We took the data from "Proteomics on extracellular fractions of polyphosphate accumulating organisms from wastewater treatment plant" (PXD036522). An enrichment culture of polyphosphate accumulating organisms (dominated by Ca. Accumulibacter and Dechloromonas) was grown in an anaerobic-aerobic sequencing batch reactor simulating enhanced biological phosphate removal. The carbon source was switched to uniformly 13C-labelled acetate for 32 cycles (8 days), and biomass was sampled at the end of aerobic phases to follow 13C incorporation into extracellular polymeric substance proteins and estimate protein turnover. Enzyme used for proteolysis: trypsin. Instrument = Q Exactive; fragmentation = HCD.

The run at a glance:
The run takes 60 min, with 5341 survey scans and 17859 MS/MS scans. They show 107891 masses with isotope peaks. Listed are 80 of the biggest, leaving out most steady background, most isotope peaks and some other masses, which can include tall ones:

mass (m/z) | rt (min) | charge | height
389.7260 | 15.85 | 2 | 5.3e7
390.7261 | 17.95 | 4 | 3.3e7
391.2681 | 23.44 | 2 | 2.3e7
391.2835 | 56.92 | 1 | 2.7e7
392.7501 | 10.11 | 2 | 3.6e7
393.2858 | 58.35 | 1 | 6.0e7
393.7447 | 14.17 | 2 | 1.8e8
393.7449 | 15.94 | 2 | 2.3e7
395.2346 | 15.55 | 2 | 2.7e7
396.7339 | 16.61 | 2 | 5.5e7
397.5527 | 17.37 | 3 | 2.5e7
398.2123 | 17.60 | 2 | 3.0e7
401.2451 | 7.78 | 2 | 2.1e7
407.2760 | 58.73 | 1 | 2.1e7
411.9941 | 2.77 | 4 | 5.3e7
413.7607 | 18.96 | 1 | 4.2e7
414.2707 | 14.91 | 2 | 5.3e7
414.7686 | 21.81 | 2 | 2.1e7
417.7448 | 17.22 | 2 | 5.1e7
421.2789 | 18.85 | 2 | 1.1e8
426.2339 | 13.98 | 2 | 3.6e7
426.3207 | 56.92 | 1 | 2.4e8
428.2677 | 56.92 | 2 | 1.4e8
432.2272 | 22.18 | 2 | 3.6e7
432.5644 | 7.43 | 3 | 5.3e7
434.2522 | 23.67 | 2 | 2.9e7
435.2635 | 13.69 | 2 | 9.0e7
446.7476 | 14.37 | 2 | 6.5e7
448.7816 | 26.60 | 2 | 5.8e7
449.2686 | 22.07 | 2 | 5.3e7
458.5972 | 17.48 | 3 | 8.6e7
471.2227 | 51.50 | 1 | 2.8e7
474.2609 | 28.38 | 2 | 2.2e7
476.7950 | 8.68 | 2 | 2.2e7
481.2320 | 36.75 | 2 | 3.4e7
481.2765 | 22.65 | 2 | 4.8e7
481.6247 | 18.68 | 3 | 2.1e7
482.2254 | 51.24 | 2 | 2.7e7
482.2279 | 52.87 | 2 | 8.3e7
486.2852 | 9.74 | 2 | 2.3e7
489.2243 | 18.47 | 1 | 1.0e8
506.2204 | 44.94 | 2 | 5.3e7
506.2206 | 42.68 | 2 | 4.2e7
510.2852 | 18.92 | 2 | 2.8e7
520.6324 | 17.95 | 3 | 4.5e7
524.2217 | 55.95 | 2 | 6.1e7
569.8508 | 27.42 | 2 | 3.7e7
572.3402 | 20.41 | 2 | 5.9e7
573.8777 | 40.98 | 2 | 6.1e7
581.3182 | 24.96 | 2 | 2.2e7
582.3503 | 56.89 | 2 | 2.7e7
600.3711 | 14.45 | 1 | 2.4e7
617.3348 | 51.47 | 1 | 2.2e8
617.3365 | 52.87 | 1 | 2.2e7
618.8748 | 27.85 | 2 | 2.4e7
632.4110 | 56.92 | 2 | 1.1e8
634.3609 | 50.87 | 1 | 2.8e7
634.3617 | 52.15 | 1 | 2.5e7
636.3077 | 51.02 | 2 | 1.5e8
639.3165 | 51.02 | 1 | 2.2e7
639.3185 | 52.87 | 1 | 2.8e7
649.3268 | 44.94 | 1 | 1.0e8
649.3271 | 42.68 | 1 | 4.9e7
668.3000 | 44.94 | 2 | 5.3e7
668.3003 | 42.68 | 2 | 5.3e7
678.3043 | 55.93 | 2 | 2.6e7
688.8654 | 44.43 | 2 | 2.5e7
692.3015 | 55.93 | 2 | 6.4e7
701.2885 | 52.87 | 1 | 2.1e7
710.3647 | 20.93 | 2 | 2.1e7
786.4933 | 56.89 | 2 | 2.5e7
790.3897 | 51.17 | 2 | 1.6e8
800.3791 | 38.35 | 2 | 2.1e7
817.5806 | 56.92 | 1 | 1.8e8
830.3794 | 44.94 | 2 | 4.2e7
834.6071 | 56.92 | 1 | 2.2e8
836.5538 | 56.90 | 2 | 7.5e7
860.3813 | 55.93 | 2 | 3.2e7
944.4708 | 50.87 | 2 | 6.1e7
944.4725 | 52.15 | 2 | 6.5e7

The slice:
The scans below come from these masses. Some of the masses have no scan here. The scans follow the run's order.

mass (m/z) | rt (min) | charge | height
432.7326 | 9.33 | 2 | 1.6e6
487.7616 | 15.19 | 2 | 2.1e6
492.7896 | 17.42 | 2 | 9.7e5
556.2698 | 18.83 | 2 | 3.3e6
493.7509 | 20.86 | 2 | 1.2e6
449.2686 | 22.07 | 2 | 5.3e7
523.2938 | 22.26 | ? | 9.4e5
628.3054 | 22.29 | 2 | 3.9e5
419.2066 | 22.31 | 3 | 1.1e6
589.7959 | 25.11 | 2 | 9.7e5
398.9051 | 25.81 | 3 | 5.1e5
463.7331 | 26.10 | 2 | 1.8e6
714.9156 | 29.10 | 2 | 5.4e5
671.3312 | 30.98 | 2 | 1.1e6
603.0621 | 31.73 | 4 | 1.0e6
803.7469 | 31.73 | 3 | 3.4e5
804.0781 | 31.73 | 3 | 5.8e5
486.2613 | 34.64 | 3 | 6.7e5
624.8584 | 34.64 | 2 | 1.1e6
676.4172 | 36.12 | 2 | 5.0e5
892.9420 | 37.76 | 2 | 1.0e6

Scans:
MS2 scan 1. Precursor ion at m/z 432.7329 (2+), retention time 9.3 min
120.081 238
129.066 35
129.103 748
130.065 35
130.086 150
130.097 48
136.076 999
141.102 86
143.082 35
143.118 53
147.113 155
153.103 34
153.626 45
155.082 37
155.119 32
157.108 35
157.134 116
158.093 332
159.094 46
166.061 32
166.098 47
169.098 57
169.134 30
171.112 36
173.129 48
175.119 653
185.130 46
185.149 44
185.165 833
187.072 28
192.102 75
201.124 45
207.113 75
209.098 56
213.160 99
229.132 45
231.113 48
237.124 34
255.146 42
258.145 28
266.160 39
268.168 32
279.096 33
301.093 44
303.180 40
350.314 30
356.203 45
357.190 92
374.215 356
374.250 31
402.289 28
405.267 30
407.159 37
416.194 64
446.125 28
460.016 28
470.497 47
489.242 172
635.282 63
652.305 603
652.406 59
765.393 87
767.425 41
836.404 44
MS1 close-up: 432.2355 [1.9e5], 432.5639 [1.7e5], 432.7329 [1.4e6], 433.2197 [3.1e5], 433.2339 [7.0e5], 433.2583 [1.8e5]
Fragment matches:
| m/z | ion |
|---|---|
| 175.119 | y1 +R |
| 303.180 | y2 +Q |
| 374.215 | y3 +A |
| 489.242 | y4 +D |
| 652.305 | y5 +Y |
| 765.393 | y6 +I |
| 213.160 | b2 +VI |
| 157.108 | y1-H2O |
| 158.093 | y1-NH3 |
| 356.203 | y3-H2O |
| 357.190 | y3-NH3 |
| 635.282 | y5-NH3 |
| 185.165 | a2 |
| 187.072 | DA internal |
| 279.096 | YD internal |
| 136.076 | immonium Y |
Proposed peptide: VIYDAQR
How sure: near certain, 99%
Competing matches: nothing close

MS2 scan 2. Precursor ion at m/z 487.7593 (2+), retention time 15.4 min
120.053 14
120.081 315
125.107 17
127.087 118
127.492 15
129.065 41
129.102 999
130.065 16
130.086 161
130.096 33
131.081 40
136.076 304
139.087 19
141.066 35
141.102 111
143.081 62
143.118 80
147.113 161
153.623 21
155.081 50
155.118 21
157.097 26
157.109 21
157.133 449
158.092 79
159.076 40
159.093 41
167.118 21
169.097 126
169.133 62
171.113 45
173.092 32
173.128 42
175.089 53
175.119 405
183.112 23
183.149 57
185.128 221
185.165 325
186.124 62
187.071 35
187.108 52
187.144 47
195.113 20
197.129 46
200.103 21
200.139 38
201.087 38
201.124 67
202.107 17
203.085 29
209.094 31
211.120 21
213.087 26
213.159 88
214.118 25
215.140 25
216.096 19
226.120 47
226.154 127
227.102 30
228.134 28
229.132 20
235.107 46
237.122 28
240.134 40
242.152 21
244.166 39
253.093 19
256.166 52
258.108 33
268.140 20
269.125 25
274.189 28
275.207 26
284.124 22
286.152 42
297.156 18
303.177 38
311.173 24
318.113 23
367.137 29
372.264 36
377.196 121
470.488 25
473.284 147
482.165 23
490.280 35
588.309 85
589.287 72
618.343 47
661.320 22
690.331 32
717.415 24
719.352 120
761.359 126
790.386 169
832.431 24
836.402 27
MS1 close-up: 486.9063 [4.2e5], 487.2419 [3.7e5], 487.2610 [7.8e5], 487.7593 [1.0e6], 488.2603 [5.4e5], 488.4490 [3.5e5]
Fragment matches:
| m/z | ion |
|---|---|
| 175.119 | y1 +R |
| 303.177 | y2 +Q |
| 473.284 | y4 +AV |
| 588.309 | y5 +D |
| 719.352 | y6 +M |
| 790.386 | y7 +A |
| 185.128 | b2 +AL |
| 256.166 | b3 +A |
| 157.109 | y1-H2O |
| 158.092 | y1-NH3 |
| 286.152 | y2-NH3 |
| 167.118 | b2-H2O |
| 157.133 | a2 |
| 318.113 | AMD internal |
Proposed peptide: ALAMDAVQR
How sure: near certain, 99%
Competing matches: nothing close

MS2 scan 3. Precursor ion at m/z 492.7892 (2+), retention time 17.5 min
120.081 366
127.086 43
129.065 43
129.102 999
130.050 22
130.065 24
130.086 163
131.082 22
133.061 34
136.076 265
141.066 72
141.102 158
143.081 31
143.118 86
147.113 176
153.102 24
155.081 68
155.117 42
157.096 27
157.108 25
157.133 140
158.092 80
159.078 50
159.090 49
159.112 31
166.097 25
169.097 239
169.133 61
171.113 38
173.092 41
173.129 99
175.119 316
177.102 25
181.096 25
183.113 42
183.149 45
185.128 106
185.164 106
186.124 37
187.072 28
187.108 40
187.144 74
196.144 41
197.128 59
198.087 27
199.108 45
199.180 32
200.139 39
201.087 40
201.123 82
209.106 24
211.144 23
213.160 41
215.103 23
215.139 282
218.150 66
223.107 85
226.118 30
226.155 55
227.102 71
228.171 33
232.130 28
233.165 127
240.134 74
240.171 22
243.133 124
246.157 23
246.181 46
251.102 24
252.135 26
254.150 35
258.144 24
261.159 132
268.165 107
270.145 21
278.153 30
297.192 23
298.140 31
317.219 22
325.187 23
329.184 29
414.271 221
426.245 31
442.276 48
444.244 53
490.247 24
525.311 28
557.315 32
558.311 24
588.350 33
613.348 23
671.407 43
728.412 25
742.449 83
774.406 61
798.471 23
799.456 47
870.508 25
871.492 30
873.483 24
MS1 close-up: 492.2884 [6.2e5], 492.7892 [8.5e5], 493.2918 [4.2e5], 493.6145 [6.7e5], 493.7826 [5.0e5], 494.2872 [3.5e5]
Fragment matches:
| m/z | ion |
|---|---|
| 147.113 | y1 +K |
| 246.181 | y2 +V |
| 317.219 | y3 +A |
| 414.271 | y4 +P |
| 671.407 | y7 +SGL |
| 742.449 | y8 +A |
| 871.492 | y9 +E |
| 243.133 | b2 +IE |
| 129.102 | y1-H2O |
| 130.086 | y1-NH3 |
| 228.171 | y2-H2O |
| 215.139 | a2 |
Proposed peptide: IEASGLPAVK
How sure: near certain, 99%
Competing matches: nothing close

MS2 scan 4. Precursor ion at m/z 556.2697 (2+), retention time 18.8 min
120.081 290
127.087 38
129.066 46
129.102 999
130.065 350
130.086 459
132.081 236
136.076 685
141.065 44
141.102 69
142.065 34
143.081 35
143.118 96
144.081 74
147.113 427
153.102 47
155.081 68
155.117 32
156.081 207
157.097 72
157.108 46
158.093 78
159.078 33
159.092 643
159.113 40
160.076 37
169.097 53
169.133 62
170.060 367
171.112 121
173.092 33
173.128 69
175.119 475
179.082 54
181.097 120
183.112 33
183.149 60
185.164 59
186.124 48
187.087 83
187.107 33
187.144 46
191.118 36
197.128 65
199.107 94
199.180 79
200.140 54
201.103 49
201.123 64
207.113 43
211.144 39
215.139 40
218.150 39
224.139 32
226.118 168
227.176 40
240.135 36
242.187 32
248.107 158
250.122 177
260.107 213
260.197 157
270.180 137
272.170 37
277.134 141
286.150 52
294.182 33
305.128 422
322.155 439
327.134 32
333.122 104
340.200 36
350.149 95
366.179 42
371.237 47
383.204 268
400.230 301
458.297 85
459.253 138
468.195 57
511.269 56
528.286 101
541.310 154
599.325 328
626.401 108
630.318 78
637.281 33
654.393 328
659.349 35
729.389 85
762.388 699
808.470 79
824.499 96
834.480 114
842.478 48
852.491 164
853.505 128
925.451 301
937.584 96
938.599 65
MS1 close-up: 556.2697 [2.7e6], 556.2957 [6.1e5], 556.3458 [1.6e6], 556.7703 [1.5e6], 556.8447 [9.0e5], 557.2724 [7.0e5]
Fragment matches:
| m/z | ion |
|---|---|
| 175.119 | y1 +R |
| 400.230 | y3 +PQ |
| 528.286 | y4 +Q |
| 599.325 | y5 +A |
| 762.388 | y6 +Y |
| 925.451 | y7 +Y |
| 350.149 | b2 +WY |
| 157.108 | y1-H2O |
| 158.093 | y1-NH3 |
| 286.150 | y2-NH3 |
| 383.204 | y3-NH3 |
| 322.155 | a2 |
| 136.076 | immonium Y |
| 159.092 | immonium W |
Proposed peptide: WYYAQPQR
How sure: near certain, 99%
Competing matches: nothing close

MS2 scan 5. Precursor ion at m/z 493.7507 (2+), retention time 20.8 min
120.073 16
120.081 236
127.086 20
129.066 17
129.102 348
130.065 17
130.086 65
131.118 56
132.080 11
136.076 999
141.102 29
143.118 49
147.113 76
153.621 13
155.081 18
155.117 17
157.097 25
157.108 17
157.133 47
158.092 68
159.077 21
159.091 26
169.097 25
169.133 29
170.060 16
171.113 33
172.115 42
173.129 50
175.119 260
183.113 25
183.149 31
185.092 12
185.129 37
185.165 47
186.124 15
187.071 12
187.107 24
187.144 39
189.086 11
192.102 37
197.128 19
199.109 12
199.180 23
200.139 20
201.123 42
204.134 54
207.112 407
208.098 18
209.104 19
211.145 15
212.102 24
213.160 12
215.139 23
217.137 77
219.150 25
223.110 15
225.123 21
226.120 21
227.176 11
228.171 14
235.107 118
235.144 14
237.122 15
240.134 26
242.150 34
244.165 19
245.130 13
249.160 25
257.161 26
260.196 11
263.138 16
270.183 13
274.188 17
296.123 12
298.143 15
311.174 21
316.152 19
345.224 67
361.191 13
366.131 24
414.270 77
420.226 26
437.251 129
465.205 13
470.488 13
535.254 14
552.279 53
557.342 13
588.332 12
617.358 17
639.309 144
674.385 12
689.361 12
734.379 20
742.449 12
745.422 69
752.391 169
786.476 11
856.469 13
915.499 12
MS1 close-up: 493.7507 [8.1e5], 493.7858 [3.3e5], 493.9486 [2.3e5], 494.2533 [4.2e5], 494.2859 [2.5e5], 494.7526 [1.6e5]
Fragment matches:
| m/z | ion |
|---|---|
| 175.119 | y1 +R |
| 274.188 | y2 +V |
| 437.251 | y3 +Y |
| 552.279 | y4 +D |
| 639.309 | y5 +S |
| 752.391 | y6 +L |
| 235.107 | b2 +AY |
| 157.108 | y1-H2O |
| 158.092 | y1-NH3 |
| 257.161 | y2-NH3 |
| 420.226 | y3-NH3 |
| 535.254 | y4-NH3 |
| 734.379 | y6-H2O |
| 207.112 | a2 |
| 173.129 | LS-CO internal |
| 183.113 | LS-H2O internal |
| 201.123 | LS internal |
| 235.144 | YV-CO internal |
| 263.138 | YV internal |
| 316.152 | LSD internal |
| 366.131 | SDY internal |
| 136.076 | immonium Y |
Proposed peptide: AYLSDYVR
How sure: near certain, 99%
Competing matches: nothing close

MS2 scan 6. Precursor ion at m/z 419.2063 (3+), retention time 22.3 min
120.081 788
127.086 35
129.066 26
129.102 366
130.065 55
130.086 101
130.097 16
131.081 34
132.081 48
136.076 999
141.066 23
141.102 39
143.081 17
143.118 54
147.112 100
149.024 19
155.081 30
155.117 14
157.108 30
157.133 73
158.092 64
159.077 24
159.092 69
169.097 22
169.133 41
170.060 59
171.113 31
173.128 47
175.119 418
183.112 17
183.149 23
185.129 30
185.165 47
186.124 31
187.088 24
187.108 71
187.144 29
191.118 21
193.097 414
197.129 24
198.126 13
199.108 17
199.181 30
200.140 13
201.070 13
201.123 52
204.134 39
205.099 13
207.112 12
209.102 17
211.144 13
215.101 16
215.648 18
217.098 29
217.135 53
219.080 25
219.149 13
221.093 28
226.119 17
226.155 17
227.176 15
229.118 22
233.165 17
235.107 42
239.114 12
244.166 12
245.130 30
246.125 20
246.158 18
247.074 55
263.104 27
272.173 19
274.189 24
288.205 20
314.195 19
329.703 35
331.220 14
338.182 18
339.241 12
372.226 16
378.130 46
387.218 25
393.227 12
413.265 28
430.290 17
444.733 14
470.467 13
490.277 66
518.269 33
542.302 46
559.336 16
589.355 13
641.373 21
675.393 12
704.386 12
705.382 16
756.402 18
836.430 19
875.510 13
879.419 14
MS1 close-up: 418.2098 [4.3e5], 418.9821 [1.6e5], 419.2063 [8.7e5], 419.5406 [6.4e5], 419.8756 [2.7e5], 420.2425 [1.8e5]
Fragment matches:
| m/z | ion |
|---|---|
| 175.119 | y1 +R |
| 331.220 | y2 +R |
| 430.290 | y3 +V |
| 215.648 | y3(2+) |
| 559.336 | y4 +E |
| 329.703 | y5(2+) +V |
| 387.218 | y6(2+) +D |
| 444.733 | y7(2+) +D |
| 518.269 | y8(2+) +F |
| 221.093 | b2 +GY |
| 157.108 | y1-H2O |
| 158.092 | y1-NH3 |
| 314.195 | y2-NH3 |
| 413.265 | y3-NH3 |
| 542.302 | y4-NH3 |
| 641.373 | y5-NH3 |
| 756.402 | y6-NH3 |
| 193.097 | a2 |
| 187.108 | DV-CO internal |
| 201.123 | VE-CO internal |
| 215.101 | DV internal |
| 229.118 | VE internal |
| 235.107 | FD-CO internal |
| 263.104 | FD internal |
| 378.130 | FDD internal |
| 120.081 | immonium F |
| 136.076 | immonium Y |
Proposed peptide: GYFDDVEVRR
How sure: near certain, 99%
Competing matches: nothing close

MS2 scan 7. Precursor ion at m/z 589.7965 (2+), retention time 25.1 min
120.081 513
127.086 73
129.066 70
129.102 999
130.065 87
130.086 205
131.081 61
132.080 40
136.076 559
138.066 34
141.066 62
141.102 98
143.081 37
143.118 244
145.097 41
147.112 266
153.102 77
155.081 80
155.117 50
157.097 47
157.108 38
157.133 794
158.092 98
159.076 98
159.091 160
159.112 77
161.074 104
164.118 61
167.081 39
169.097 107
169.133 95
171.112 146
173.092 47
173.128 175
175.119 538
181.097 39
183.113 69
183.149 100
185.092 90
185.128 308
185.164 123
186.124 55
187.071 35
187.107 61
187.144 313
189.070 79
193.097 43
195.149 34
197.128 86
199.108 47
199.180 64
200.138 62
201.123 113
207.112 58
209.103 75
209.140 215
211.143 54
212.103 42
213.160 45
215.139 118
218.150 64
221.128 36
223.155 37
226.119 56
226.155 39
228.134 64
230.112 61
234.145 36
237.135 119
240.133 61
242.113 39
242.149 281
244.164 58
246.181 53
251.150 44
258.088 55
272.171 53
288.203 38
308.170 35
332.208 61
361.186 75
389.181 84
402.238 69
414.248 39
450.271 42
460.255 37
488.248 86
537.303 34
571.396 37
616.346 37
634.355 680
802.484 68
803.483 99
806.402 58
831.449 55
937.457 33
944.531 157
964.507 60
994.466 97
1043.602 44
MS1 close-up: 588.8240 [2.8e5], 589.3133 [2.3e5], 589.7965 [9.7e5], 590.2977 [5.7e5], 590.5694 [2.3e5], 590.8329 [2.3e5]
Fragment matches:
| m/z | ion |
|---|---|
| 147.112 | y1 +K |
| 246.181 | y2 +V |
| 450.271 | y4 +GF |
| 537.303 | y5 +S |
| 634.355 | y6 +P |
| 806.402 | y8 +GD |
| 994.466 | y10 +GM |
| 185.128 | b2 +AL |
| 242.149 | b3 +G |
| 129.102 | y1-H2O |
| 130.086 | y1-NH3 |
| 616.346 | y6-H2O |
| 157.133 | a2 |
| 242.113 | PSG internal |
| 389.181 | PSGF internal |
| 488.248 | PSGFV internal |
| 120.081 | immonium F |
Proposed peptide: ALGMGDPSGFVK
How sure: near certain, 99%
Competing matches: nothing close

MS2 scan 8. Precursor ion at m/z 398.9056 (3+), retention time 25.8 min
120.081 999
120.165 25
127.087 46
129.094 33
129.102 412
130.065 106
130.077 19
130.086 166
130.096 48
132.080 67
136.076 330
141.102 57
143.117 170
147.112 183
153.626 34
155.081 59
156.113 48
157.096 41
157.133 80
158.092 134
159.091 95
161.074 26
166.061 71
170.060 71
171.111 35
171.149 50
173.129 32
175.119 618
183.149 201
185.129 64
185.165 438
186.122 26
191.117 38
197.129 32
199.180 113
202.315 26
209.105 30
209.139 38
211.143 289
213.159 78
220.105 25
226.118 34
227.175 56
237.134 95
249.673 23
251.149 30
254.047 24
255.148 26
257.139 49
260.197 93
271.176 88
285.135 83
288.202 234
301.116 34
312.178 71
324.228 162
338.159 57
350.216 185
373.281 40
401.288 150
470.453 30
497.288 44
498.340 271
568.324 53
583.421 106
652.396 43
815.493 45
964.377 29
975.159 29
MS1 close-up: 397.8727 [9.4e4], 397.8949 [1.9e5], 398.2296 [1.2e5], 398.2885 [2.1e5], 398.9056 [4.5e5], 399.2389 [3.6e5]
Fragment matches:
| m/z | ion |
|---|---|
| 175.119 | y1 +R |
| 288.202 | y2 +L |
| 401.288 | y3 +L |
| 498.340 | y4 +P |
| 249.673 | y4(2+) |
| 213.159 | b2 +LV |
| 350.216 | b3 +H |
| 497.288 | b4 +F |
| 568.324 | b5 +A |
| 158.092 | y1-NH3 |
| 271.176 | y2-NH3 |
| 185.165 | a2 |
| 183.149 | PL-CO internal |
| 199.180 | LL-CO internal |
| 209.139 | VH-CO internal |
| 211.143 | PL internal |
| 227.175 | LL internal |
| 237.134 | VH internal |
| 257.139 | HF-CO internal |
| 285.135 | HF internal |
| 324.228 | PLL internal |
| 120.081 | immonium F |
Proposed peptide: LVHFAEPLLR
How sure: near certain, 99%
Competing matches: nothing close

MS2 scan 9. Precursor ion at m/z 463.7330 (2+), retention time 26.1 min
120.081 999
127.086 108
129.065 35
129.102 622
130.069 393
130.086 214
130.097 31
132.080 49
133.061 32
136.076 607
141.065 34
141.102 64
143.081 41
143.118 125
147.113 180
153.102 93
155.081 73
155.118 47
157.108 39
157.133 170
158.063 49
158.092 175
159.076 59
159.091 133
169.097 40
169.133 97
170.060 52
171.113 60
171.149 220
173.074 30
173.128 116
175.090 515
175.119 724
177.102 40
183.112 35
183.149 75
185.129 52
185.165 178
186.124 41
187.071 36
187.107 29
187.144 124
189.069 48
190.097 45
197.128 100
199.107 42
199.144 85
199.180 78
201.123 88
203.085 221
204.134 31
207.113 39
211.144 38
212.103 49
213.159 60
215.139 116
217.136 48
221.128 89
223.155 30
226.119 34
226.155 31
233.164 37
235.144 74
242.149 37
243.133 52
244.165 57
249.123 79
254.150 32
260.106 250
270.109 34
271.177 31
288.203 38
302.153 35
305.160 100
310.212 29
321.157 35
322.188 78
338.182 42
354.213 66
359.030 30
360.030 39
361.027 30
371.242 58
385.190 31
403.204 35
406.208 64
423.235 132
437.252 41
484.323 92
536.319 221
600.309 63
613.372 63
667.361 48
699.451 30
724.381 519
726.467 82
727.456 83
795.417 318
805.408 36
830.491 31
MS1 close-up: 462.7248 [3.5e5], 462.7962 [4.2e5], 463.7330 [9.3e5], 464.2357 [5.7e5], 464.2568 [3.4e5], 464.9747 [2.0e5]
Fragment matches:
| m/z | ion |
|---|---|
| 175.119 | y1 +R |
| 322.188 | y2 +F |
| 423.235 | y3 +T |
| 536.319 | y4 +L |
| 667.361 | y5 +M |
| 724.381 | y6 +G |
| 795.417 | y7 +A |
| 203.085 | b2 +MA |
| 260.106 | b3 +G |
| 157.108 | y1-H2O |
| 158.092 | y1-NH3 |
| 305.160 | y2-NH3 |
| 406.208 | y3-NH3 |
| 175.090 | a2 |
| 302.153 | GML internal |
| 403.204 | GMLT internal |
| 120.081 | immonium F |
Proposed peptide: MAGMLTFR
How sure: near certain, 99%
Competing matches: nothing close

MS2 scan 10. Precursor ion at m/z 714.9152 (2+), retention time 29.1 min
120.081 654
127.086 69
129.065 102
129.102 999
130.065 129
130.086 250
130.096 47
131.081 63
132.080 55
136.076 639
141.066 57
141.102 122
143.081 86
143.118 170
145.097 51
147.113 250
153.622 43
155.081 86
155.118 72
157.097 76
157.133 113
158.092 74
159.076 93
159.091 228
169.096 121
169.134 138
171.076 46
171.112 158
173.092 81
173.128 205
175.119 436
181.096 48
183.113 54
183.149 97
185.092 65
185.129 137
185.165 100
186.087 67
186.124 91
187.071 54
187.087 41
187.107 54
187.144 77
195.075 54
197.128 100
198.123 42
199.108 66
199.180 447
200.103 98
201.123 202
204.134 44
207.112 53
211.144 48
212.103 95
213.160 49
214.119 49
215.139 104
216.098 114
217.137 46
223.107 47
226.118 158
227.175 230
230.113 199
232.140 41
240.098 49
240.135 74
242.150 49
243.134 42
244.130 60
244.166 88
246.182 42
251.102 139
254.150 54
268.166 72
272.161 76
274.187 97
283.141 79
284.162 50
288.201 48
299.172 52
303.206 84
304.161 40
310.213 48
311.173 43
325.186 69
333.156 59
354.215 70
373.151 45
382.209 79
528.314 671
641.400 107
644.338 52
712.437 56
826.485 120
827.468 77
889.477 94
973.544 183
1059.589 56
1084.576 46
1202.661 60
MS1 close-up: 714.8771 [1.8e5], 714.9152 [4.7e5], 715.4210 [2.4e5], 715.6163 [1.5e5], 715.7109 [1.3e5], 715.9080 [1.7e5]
Fragment matches:
| m/z | ion |
|---|---|
| 147.113 | y1 +K |
| 246.182 | y2 +V |
| 303.206 | y3 +G |
| 528.314 | y5 +PQ |
| 641.400 | y6 +I |
| 712.437 | y7 +A |
| 826.485 | y8 +N |
| 973.544 | y9 +F |
| 1202.661 | y11 +TQ |
| 227.175 | b2 +IL |
| 129.102 | y1-H2O |
| 130.086 | y1-NH3 |
| 1084.576 | y10-NH3 |
| 310.213 | b3-H2O |
| 199.180 | a2 |
| 283.141 | PQG internal |
| 299.172 | NAI internal |
| 333.156 | FNA internal |
| 382.209 | PQGV internal |
| 120.081 | immonium F |
Proposed peptide: ILTQFNAIPQGVK
How sure: near certain, 99%
Competing matches: nothing close

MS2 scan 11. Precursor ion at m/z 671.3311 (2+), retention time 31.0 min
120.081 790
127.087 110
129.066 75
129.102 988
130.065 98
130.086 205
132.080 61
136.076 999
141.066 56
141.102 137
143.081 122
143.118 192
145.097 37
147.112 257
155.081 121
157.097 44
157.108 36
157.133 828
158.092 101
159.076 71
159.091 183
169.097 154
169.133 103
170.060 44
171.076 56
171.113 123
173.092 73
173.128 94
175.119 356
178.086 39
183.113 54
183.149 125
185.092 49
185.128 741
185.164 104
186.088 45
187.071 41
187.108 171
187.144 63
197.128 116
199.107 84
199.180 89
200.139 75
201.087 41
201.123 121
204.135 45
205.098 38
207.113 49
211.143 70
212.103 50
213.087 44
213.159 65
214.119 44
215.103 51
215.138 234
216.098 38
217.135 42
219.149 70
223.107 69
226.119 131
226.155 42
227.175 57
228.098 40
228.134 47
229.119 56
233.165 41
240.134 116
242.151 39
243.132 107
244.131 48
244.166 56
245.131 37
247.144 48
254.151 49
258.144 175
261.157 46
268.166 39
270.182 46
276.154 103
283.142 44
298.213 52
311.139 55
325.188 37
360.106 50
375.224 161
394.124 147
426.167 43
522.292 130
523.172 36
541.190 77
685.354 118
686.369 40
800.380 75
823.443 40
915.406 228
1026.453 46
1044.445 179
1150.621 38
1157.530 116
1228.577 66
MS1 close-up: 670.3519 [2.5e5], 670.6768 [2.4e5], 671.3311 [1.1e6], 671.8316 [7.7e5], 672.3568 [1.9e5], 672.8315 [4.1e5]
Fragment matches:
| m/z | ion |
|---|---|
| 147.112 | y1 +K |
| 276.154 | y2 +E |
| 375.224 | y3 +V |
| 522.292 | y4 +F |
| 685.354 | y5 +Y |
| 800.380 | y6 +D |
| 915.406 | y7 +D |
| 1044.445 | y8 +E |
| 1157.530 | y9 +L |
| 1228.577 | y10 +A |
| 185.128 | b2 +IA |
| 298.213 | b3 +L |
| 129.102 | y1-H2O |
| 130.086 | y1-NH3 |
| 258.144 | y2-H2O |
| 157.133 | a2 |
| 201.123 | VE-CO internal |
| 215.138 | LE-CO internal |
| 219.149 | FV-CO internal |
| 229.119 | VE internal |
| 243.132 | LE internal |
| 247.144 | FV internal |
| 283.142 | YF-CO internal |
| 311.139 | YF internal |
| 360.106 | EDD internal |
| 394.124 | DDY internal |
| 426.167 | DYF internal |
| 541.190 | DDYF internal |
| 120.081 | immonium F |
| 136.076 | immonium Y |
Proposed peptide: IALEDDYFVEK
How sure: near certain, 99%
Competing matches: nothing close

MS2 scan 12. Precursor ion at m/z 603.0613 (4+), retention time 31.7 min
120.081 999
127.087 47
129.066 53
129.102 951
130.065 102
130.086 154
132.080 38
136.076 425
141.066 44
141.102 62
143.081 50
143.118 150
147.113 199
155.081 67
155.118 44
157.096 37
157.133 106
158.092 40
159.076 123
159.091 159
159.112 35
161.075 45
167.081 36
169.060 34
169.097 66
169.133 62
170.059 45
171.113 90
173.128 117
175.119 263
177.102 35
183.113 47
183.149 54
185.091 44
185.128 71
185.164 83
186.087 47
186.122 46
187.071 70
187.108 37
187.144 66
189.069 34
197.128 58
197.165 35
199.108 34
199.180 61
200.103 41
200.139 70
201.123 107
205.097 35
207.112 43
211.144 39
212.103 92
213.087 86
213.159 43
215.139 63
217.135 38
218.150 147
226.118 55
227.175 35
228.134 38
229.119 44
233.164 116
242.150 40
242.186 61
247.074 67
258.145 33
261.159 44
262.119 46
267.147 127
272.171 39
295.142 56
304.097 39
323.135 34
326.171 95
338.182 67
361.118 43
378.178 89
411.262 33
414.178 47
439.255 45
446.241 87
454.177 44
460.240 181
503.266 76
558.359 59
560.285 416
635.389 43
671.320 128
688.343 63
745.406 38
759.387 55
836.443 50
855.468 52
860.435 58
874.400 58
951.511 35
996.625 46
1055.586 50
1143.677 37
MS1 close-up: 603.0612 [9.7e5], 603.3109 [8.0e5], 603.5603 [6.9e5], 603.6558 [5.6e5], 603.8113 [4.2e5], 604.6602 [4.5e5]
Fragment matches:
| m/z | ion |
|---|---|
| 147.113 | y1 +K |
| 218.150 | y2 +A |
| 446.241 | y4 +PM |
| 503.266 | y5 +G |
| 560.285 | y6 +G |
| 688.343 | y7 +Q |
| 759.387 | y8 +A |
| 874.400 | y9 +D |
| 242.186 | b2 +IK |
| 558.359 | b5 +STK |
| 1143.677 | b10 |
| 129.102 | y1-H2O |
| 130.086 | y1-NH3 |
| 200.139 | y2-H2O |
| 201.123 | y2-NH3 |
| 671.320 | y7-NH3 |
| 212.103 | GGP internal |
| 262.119 | FGG internal |
| 304.097 | GMD internal |
| 326.171 | PDL internal |
| 361.118 | GGMD internal |
| 439.255 | PDLI internal |
| 120.081 | immonium F |
Proposed peptide: IKSTKPDLIFFGGMDAQGGPMAK
How sure: near certain, 99%
Competing matches: nothing close

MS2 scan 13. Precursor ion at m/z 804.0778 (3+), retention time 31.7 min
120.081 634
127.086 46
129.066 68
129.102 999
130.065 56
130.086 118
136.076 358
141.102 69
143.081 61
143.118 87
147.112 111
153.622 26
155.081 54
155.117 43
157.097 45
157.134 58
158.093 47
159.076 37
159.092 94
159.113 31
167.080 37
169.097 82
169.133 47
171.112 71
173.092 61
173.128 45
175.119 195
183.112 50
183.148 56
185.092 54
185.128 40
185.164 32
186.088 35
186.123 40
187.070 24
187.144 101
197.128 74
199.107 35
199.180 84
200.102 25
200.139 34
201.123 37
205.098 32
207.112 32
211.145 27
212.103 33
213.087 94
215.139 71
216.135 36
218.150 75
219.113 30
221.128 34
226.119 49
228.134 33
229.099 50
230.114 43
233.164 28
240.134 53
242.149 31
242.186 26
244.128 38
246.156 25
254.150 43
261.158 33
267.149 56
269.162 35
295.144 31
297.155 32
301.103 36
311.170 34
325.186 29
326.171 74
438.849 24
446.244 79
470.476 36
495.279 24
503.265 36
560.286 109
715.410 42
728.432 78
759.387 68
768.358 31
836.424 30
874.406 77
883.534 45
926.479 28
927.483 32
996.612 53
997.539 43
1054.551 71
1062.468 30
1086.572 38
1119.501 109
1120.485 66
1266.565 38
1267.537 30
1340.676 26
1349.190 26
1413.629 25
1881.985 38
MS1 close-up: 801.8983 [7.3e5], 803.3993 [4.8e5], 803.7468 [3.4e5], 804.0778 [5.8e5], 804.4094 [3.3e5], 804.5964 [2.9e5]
Fragment matches:
| m/z | ion |
|---|---|
| 147.112 | y1 +K |
| 218.150 | y2 +A |
| 446.244 | y4 +PM |
| 503.265 | y5 +G |
| 560.286 | y6 +G |
| 759.387 | y8 +AQ |
| 874.406 | y9 +D |
| 1062.468 | y11 +GM |
| 1119.501 | y12 +G |
| 1266.565 | y13 +F |
| 1413.629 | y14 +F |
| 242.186 | b2 +IK |
| 883.534 | b8 |
| 996.612 | b9 +I |
| 129.102 | y1-H2O |
| 130.086 | y1-NH3 |
| 200.139 | y2-H2O |
| 201.123 | y2-NH3 |
| 212.103 | GGP internal |
| 326.171 | PDL internal |
| 120.081 | immonium F |
Proposed peptide: IKSTKPDLIFFGGMDAQGGPMAK at M+1
How sure: near certain, 99%
Competing matches: nothing close

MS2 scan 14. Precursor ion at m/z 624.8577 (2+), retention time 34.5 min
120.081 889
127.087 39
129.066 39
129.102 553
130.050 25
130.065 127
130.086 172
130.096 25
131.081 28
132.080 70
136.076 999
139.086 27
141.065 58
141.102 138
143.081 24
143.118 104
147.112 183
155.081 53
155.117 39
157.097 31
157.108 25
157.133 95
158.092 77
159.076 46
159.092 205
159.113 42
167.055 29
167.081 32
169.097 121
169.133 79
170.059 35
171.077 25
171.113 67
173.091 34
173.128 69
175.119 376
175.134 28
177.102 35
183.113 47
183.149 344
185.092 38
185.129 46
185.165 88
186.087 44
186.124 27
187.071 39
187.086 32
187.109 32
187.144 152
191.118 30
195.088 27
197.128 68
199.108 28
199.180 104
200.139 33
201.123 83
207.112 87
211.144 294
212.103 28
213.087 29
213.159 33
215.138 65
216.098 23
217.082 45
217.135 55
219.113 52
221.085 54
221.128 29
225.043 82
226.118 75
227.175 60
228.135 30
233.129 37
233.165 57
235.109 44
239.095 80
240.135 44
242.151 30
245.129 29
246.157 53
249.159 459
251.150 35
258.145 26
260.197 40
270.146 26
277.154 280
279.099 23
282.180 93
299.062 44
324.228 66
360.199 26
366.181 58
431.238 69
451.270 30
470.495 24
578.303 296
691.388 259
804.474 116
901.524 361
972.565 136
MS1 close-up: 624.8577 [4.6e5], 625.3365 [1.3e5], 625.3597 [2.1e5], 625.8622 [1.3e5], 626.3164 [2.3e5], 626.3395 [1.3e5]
Fragment matches:
| m/z | ion |
|---|---|
| 175.119 | y1 +R |
| 246.157 | y2 +A |
| 360.199 | y3 +N |
| 431.238 | y4 +A |
| 578.303 | y5 +F |
| 691.388 | y6 +I |
| 804.474 | y7 +L |
| 901.524 | y8 +P |
| 451.270 | y8(2+) |
| 972.565 | y9 +A |
| 277.154 | b2 +LY |
| 157.108 | y1-H2O |
| 158.092 | y1-NH3 |
| 249.159 | a2 |
| 141.102 | AP-CO internal |
| 169.097 | AP internal |
| 183.149 | PL-CO internal |
| 186.087 | AN internal |
| 191.118 | FA-CO internal |
| 199.180 | LI-CO internal |
| 207.112 | YA-CO internal |
| 211.144 | PL internal |
| 219.113 | FA internal |
| 227.175 | LI internal |
| 235.109 | YA internal |
| 282.180 | APL internal |
| 324.228 | PLI internal |
| 120.081 | immonium F |
| 136.076 | immonium Y |
Proposed peptide: LYAPLIFANAR
How sure: near certain, 99%
Competing matches: nothing close

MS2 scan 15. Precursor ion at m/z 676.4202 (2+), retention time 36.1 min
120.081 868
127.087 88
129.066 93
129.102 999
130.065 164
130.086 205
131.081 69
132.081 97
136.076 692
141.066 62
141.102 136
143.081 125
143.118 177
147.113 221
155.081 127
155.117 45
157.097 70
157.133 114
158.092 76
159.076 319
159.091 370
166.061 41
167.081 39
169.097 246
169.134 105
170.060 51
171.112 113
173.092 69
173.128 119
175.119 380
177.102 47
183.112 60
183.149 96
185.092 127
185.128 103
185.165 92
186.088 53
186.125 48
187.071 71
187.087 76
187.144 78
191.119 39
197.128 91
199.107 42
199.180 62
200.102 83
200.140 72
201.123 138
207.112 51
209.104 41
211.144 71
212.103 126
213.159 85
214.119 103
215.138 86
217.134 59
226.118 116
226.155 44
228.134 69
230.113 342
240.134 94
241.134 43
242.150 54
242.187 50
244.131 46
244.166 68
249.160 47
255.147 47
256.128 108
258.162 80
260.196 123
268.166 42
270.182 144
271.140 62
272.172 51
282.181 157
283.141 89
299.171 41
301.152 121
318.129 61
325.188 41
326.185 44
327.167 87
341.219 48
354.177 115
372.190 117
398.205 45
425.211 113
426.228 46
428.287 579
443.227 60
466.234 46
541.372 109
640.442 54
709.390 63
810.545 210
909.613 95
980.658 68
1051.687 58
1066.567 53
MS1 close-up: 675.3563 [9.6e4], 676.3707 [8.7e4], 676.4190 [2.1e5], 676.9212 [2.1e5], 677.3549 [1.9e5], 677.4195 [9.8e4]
Fragment matches:
| m/z | ion |
|---|---|
| 147.113 | y1 +K |
| 260.196 | y2 +L |
| 428.287 | y4 +PA |
| 541.372 | y5 +L |
| 640.442 | y6 +V |
| 810.545 | y8 +GL |
| 909.613 | y9 +V |
| 980.658 | y10 +A |
| 1051.687 | y11 +A |
| 159.076 | b2 +TG |
| 230.113 | b3 +A |
| 301.152 | b4 +A |
| 372.190 | b5 +A |
| 443.227 | b6 +A |
| 129.102 | y1-H2O |
| 130.086 | y1-NH3 |
| 242.187 | y2-H2O |
| 141.066 | b2-H2O |
| 212.103 | b3-H2O |
| 283.141 | b4-H2O |
| 354.177 | b5-H2O |
| 425.211 | b6-H2O |
| 131.081 | a2 |
| 200.102 | GAA internal |
| 214.119 | AAA internal |
| 228.134 | AVG internal |
| 242.150 | AAV internal |
| 270.182 | VGL internal |
| 271.140 | GAAA internal |
| 282.181 | LPA internal |
| 299.171 | AAVG internal |
| 341.219 | AVGL internal |
Proposed peptide: TGAAAAVGLVLPALK
How sure: near certain, 99%
Competing matches: nothing close

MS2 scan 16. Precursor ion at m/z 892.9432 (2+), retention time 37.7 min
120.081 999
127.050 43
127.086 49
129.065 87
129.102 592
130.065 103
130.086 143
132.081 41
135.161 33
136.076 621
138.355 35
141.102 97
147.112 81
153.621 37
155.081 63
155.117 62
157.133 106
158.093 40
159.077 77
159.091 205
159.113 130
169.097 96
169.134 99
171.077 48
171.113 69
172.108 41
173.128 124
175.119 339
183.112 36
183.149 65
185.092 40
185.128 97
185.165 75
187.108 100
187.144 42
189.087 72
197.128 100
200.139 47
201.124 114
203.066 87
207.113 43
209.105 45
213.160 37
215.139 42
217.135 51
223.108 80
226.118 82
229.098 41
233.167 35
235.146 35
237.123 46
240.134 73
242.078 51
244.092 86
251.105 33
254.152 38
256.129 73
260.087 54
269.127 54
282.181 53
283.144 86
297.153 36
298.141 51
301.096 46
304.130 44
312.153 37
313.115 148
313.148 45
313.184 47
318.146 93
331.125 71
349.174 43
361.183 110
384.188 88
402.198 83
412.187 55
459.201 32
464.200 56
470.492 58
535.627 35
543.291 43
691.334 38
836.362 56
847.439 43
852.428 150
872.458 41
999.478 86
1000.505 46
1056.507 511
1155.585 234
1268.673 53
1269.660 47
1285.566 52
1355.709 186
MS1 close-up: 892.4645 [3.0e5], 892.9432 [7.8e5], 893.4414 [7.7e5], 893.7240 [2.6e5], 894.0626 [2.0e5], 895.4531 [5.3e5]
Fragment matches:
| m/z | ion |
|---|---|
| 175.119 | y1 +R |
| 361.183 | y3 +GE |
| 852.428 | y8 |
| 999.478 | y9 +F |
| 1056.507 | y10 +G |
| 1155.585 | y11 +V |
| 1268.673 | y12 +L |
| 1355.709 | y13 +S |
| 129.065 | b2 +AG |
| 244.092 | b3 +D |
| 331.125 | b4 +S |
| 158.093 | y1-NH3 |
| 313.115 | b4-H2O |
| 412.187 | b5-H2O |
| 242.078 | GDS-H2O internal |
| 260.087 | GDS internal |
| 120.081 | immonium F |
Proposed peptide: AGDSVSLVGFGTFSVGER
How sure: near certain, 99%
Competing matches: nothing close

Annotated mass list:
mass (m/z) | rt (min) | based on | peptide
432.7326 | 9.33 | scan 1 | VIYDAQR
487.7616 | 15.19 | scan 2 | ALAMDAVQR
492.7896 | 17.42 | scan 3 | IEASGLPAVK
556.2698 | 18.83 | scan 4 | WYYAQPQR
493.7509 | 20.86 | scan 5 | AYLSDYVR
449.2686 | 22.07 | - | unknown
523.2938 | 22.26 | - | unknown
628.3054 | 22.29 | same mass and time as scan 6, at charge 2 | GYFDDVEVRR
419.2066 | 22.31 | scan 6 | GYFDDVEVRR
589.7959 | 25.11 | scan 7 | ALGMGDPSGFVK
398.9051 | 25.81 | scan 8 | LVHFAEPLLR
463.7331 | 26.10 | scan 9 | MAGMLTFR
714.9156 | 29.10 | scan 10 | ILTQFNAIPQGVK
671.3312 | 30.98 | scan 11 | IALEDDYFVEK
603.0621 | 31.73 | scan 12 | IKSTKPDLIFFGGMDAQGGPMAK
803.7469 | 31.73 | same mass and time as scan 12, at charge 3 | IKSTKPDLIFFGGMDAQGGPMAK
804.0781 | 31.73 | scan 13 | IKSTKPDLIFFGGMDAQGGPMAK at M+1
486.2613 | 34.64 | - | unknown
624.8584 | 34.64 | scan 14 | LYAPLIFANAR
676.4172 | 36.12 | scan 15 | TGAAAAVGLVLPALK
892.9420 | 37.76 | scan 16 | AGDSVSLVGFGTFSVGER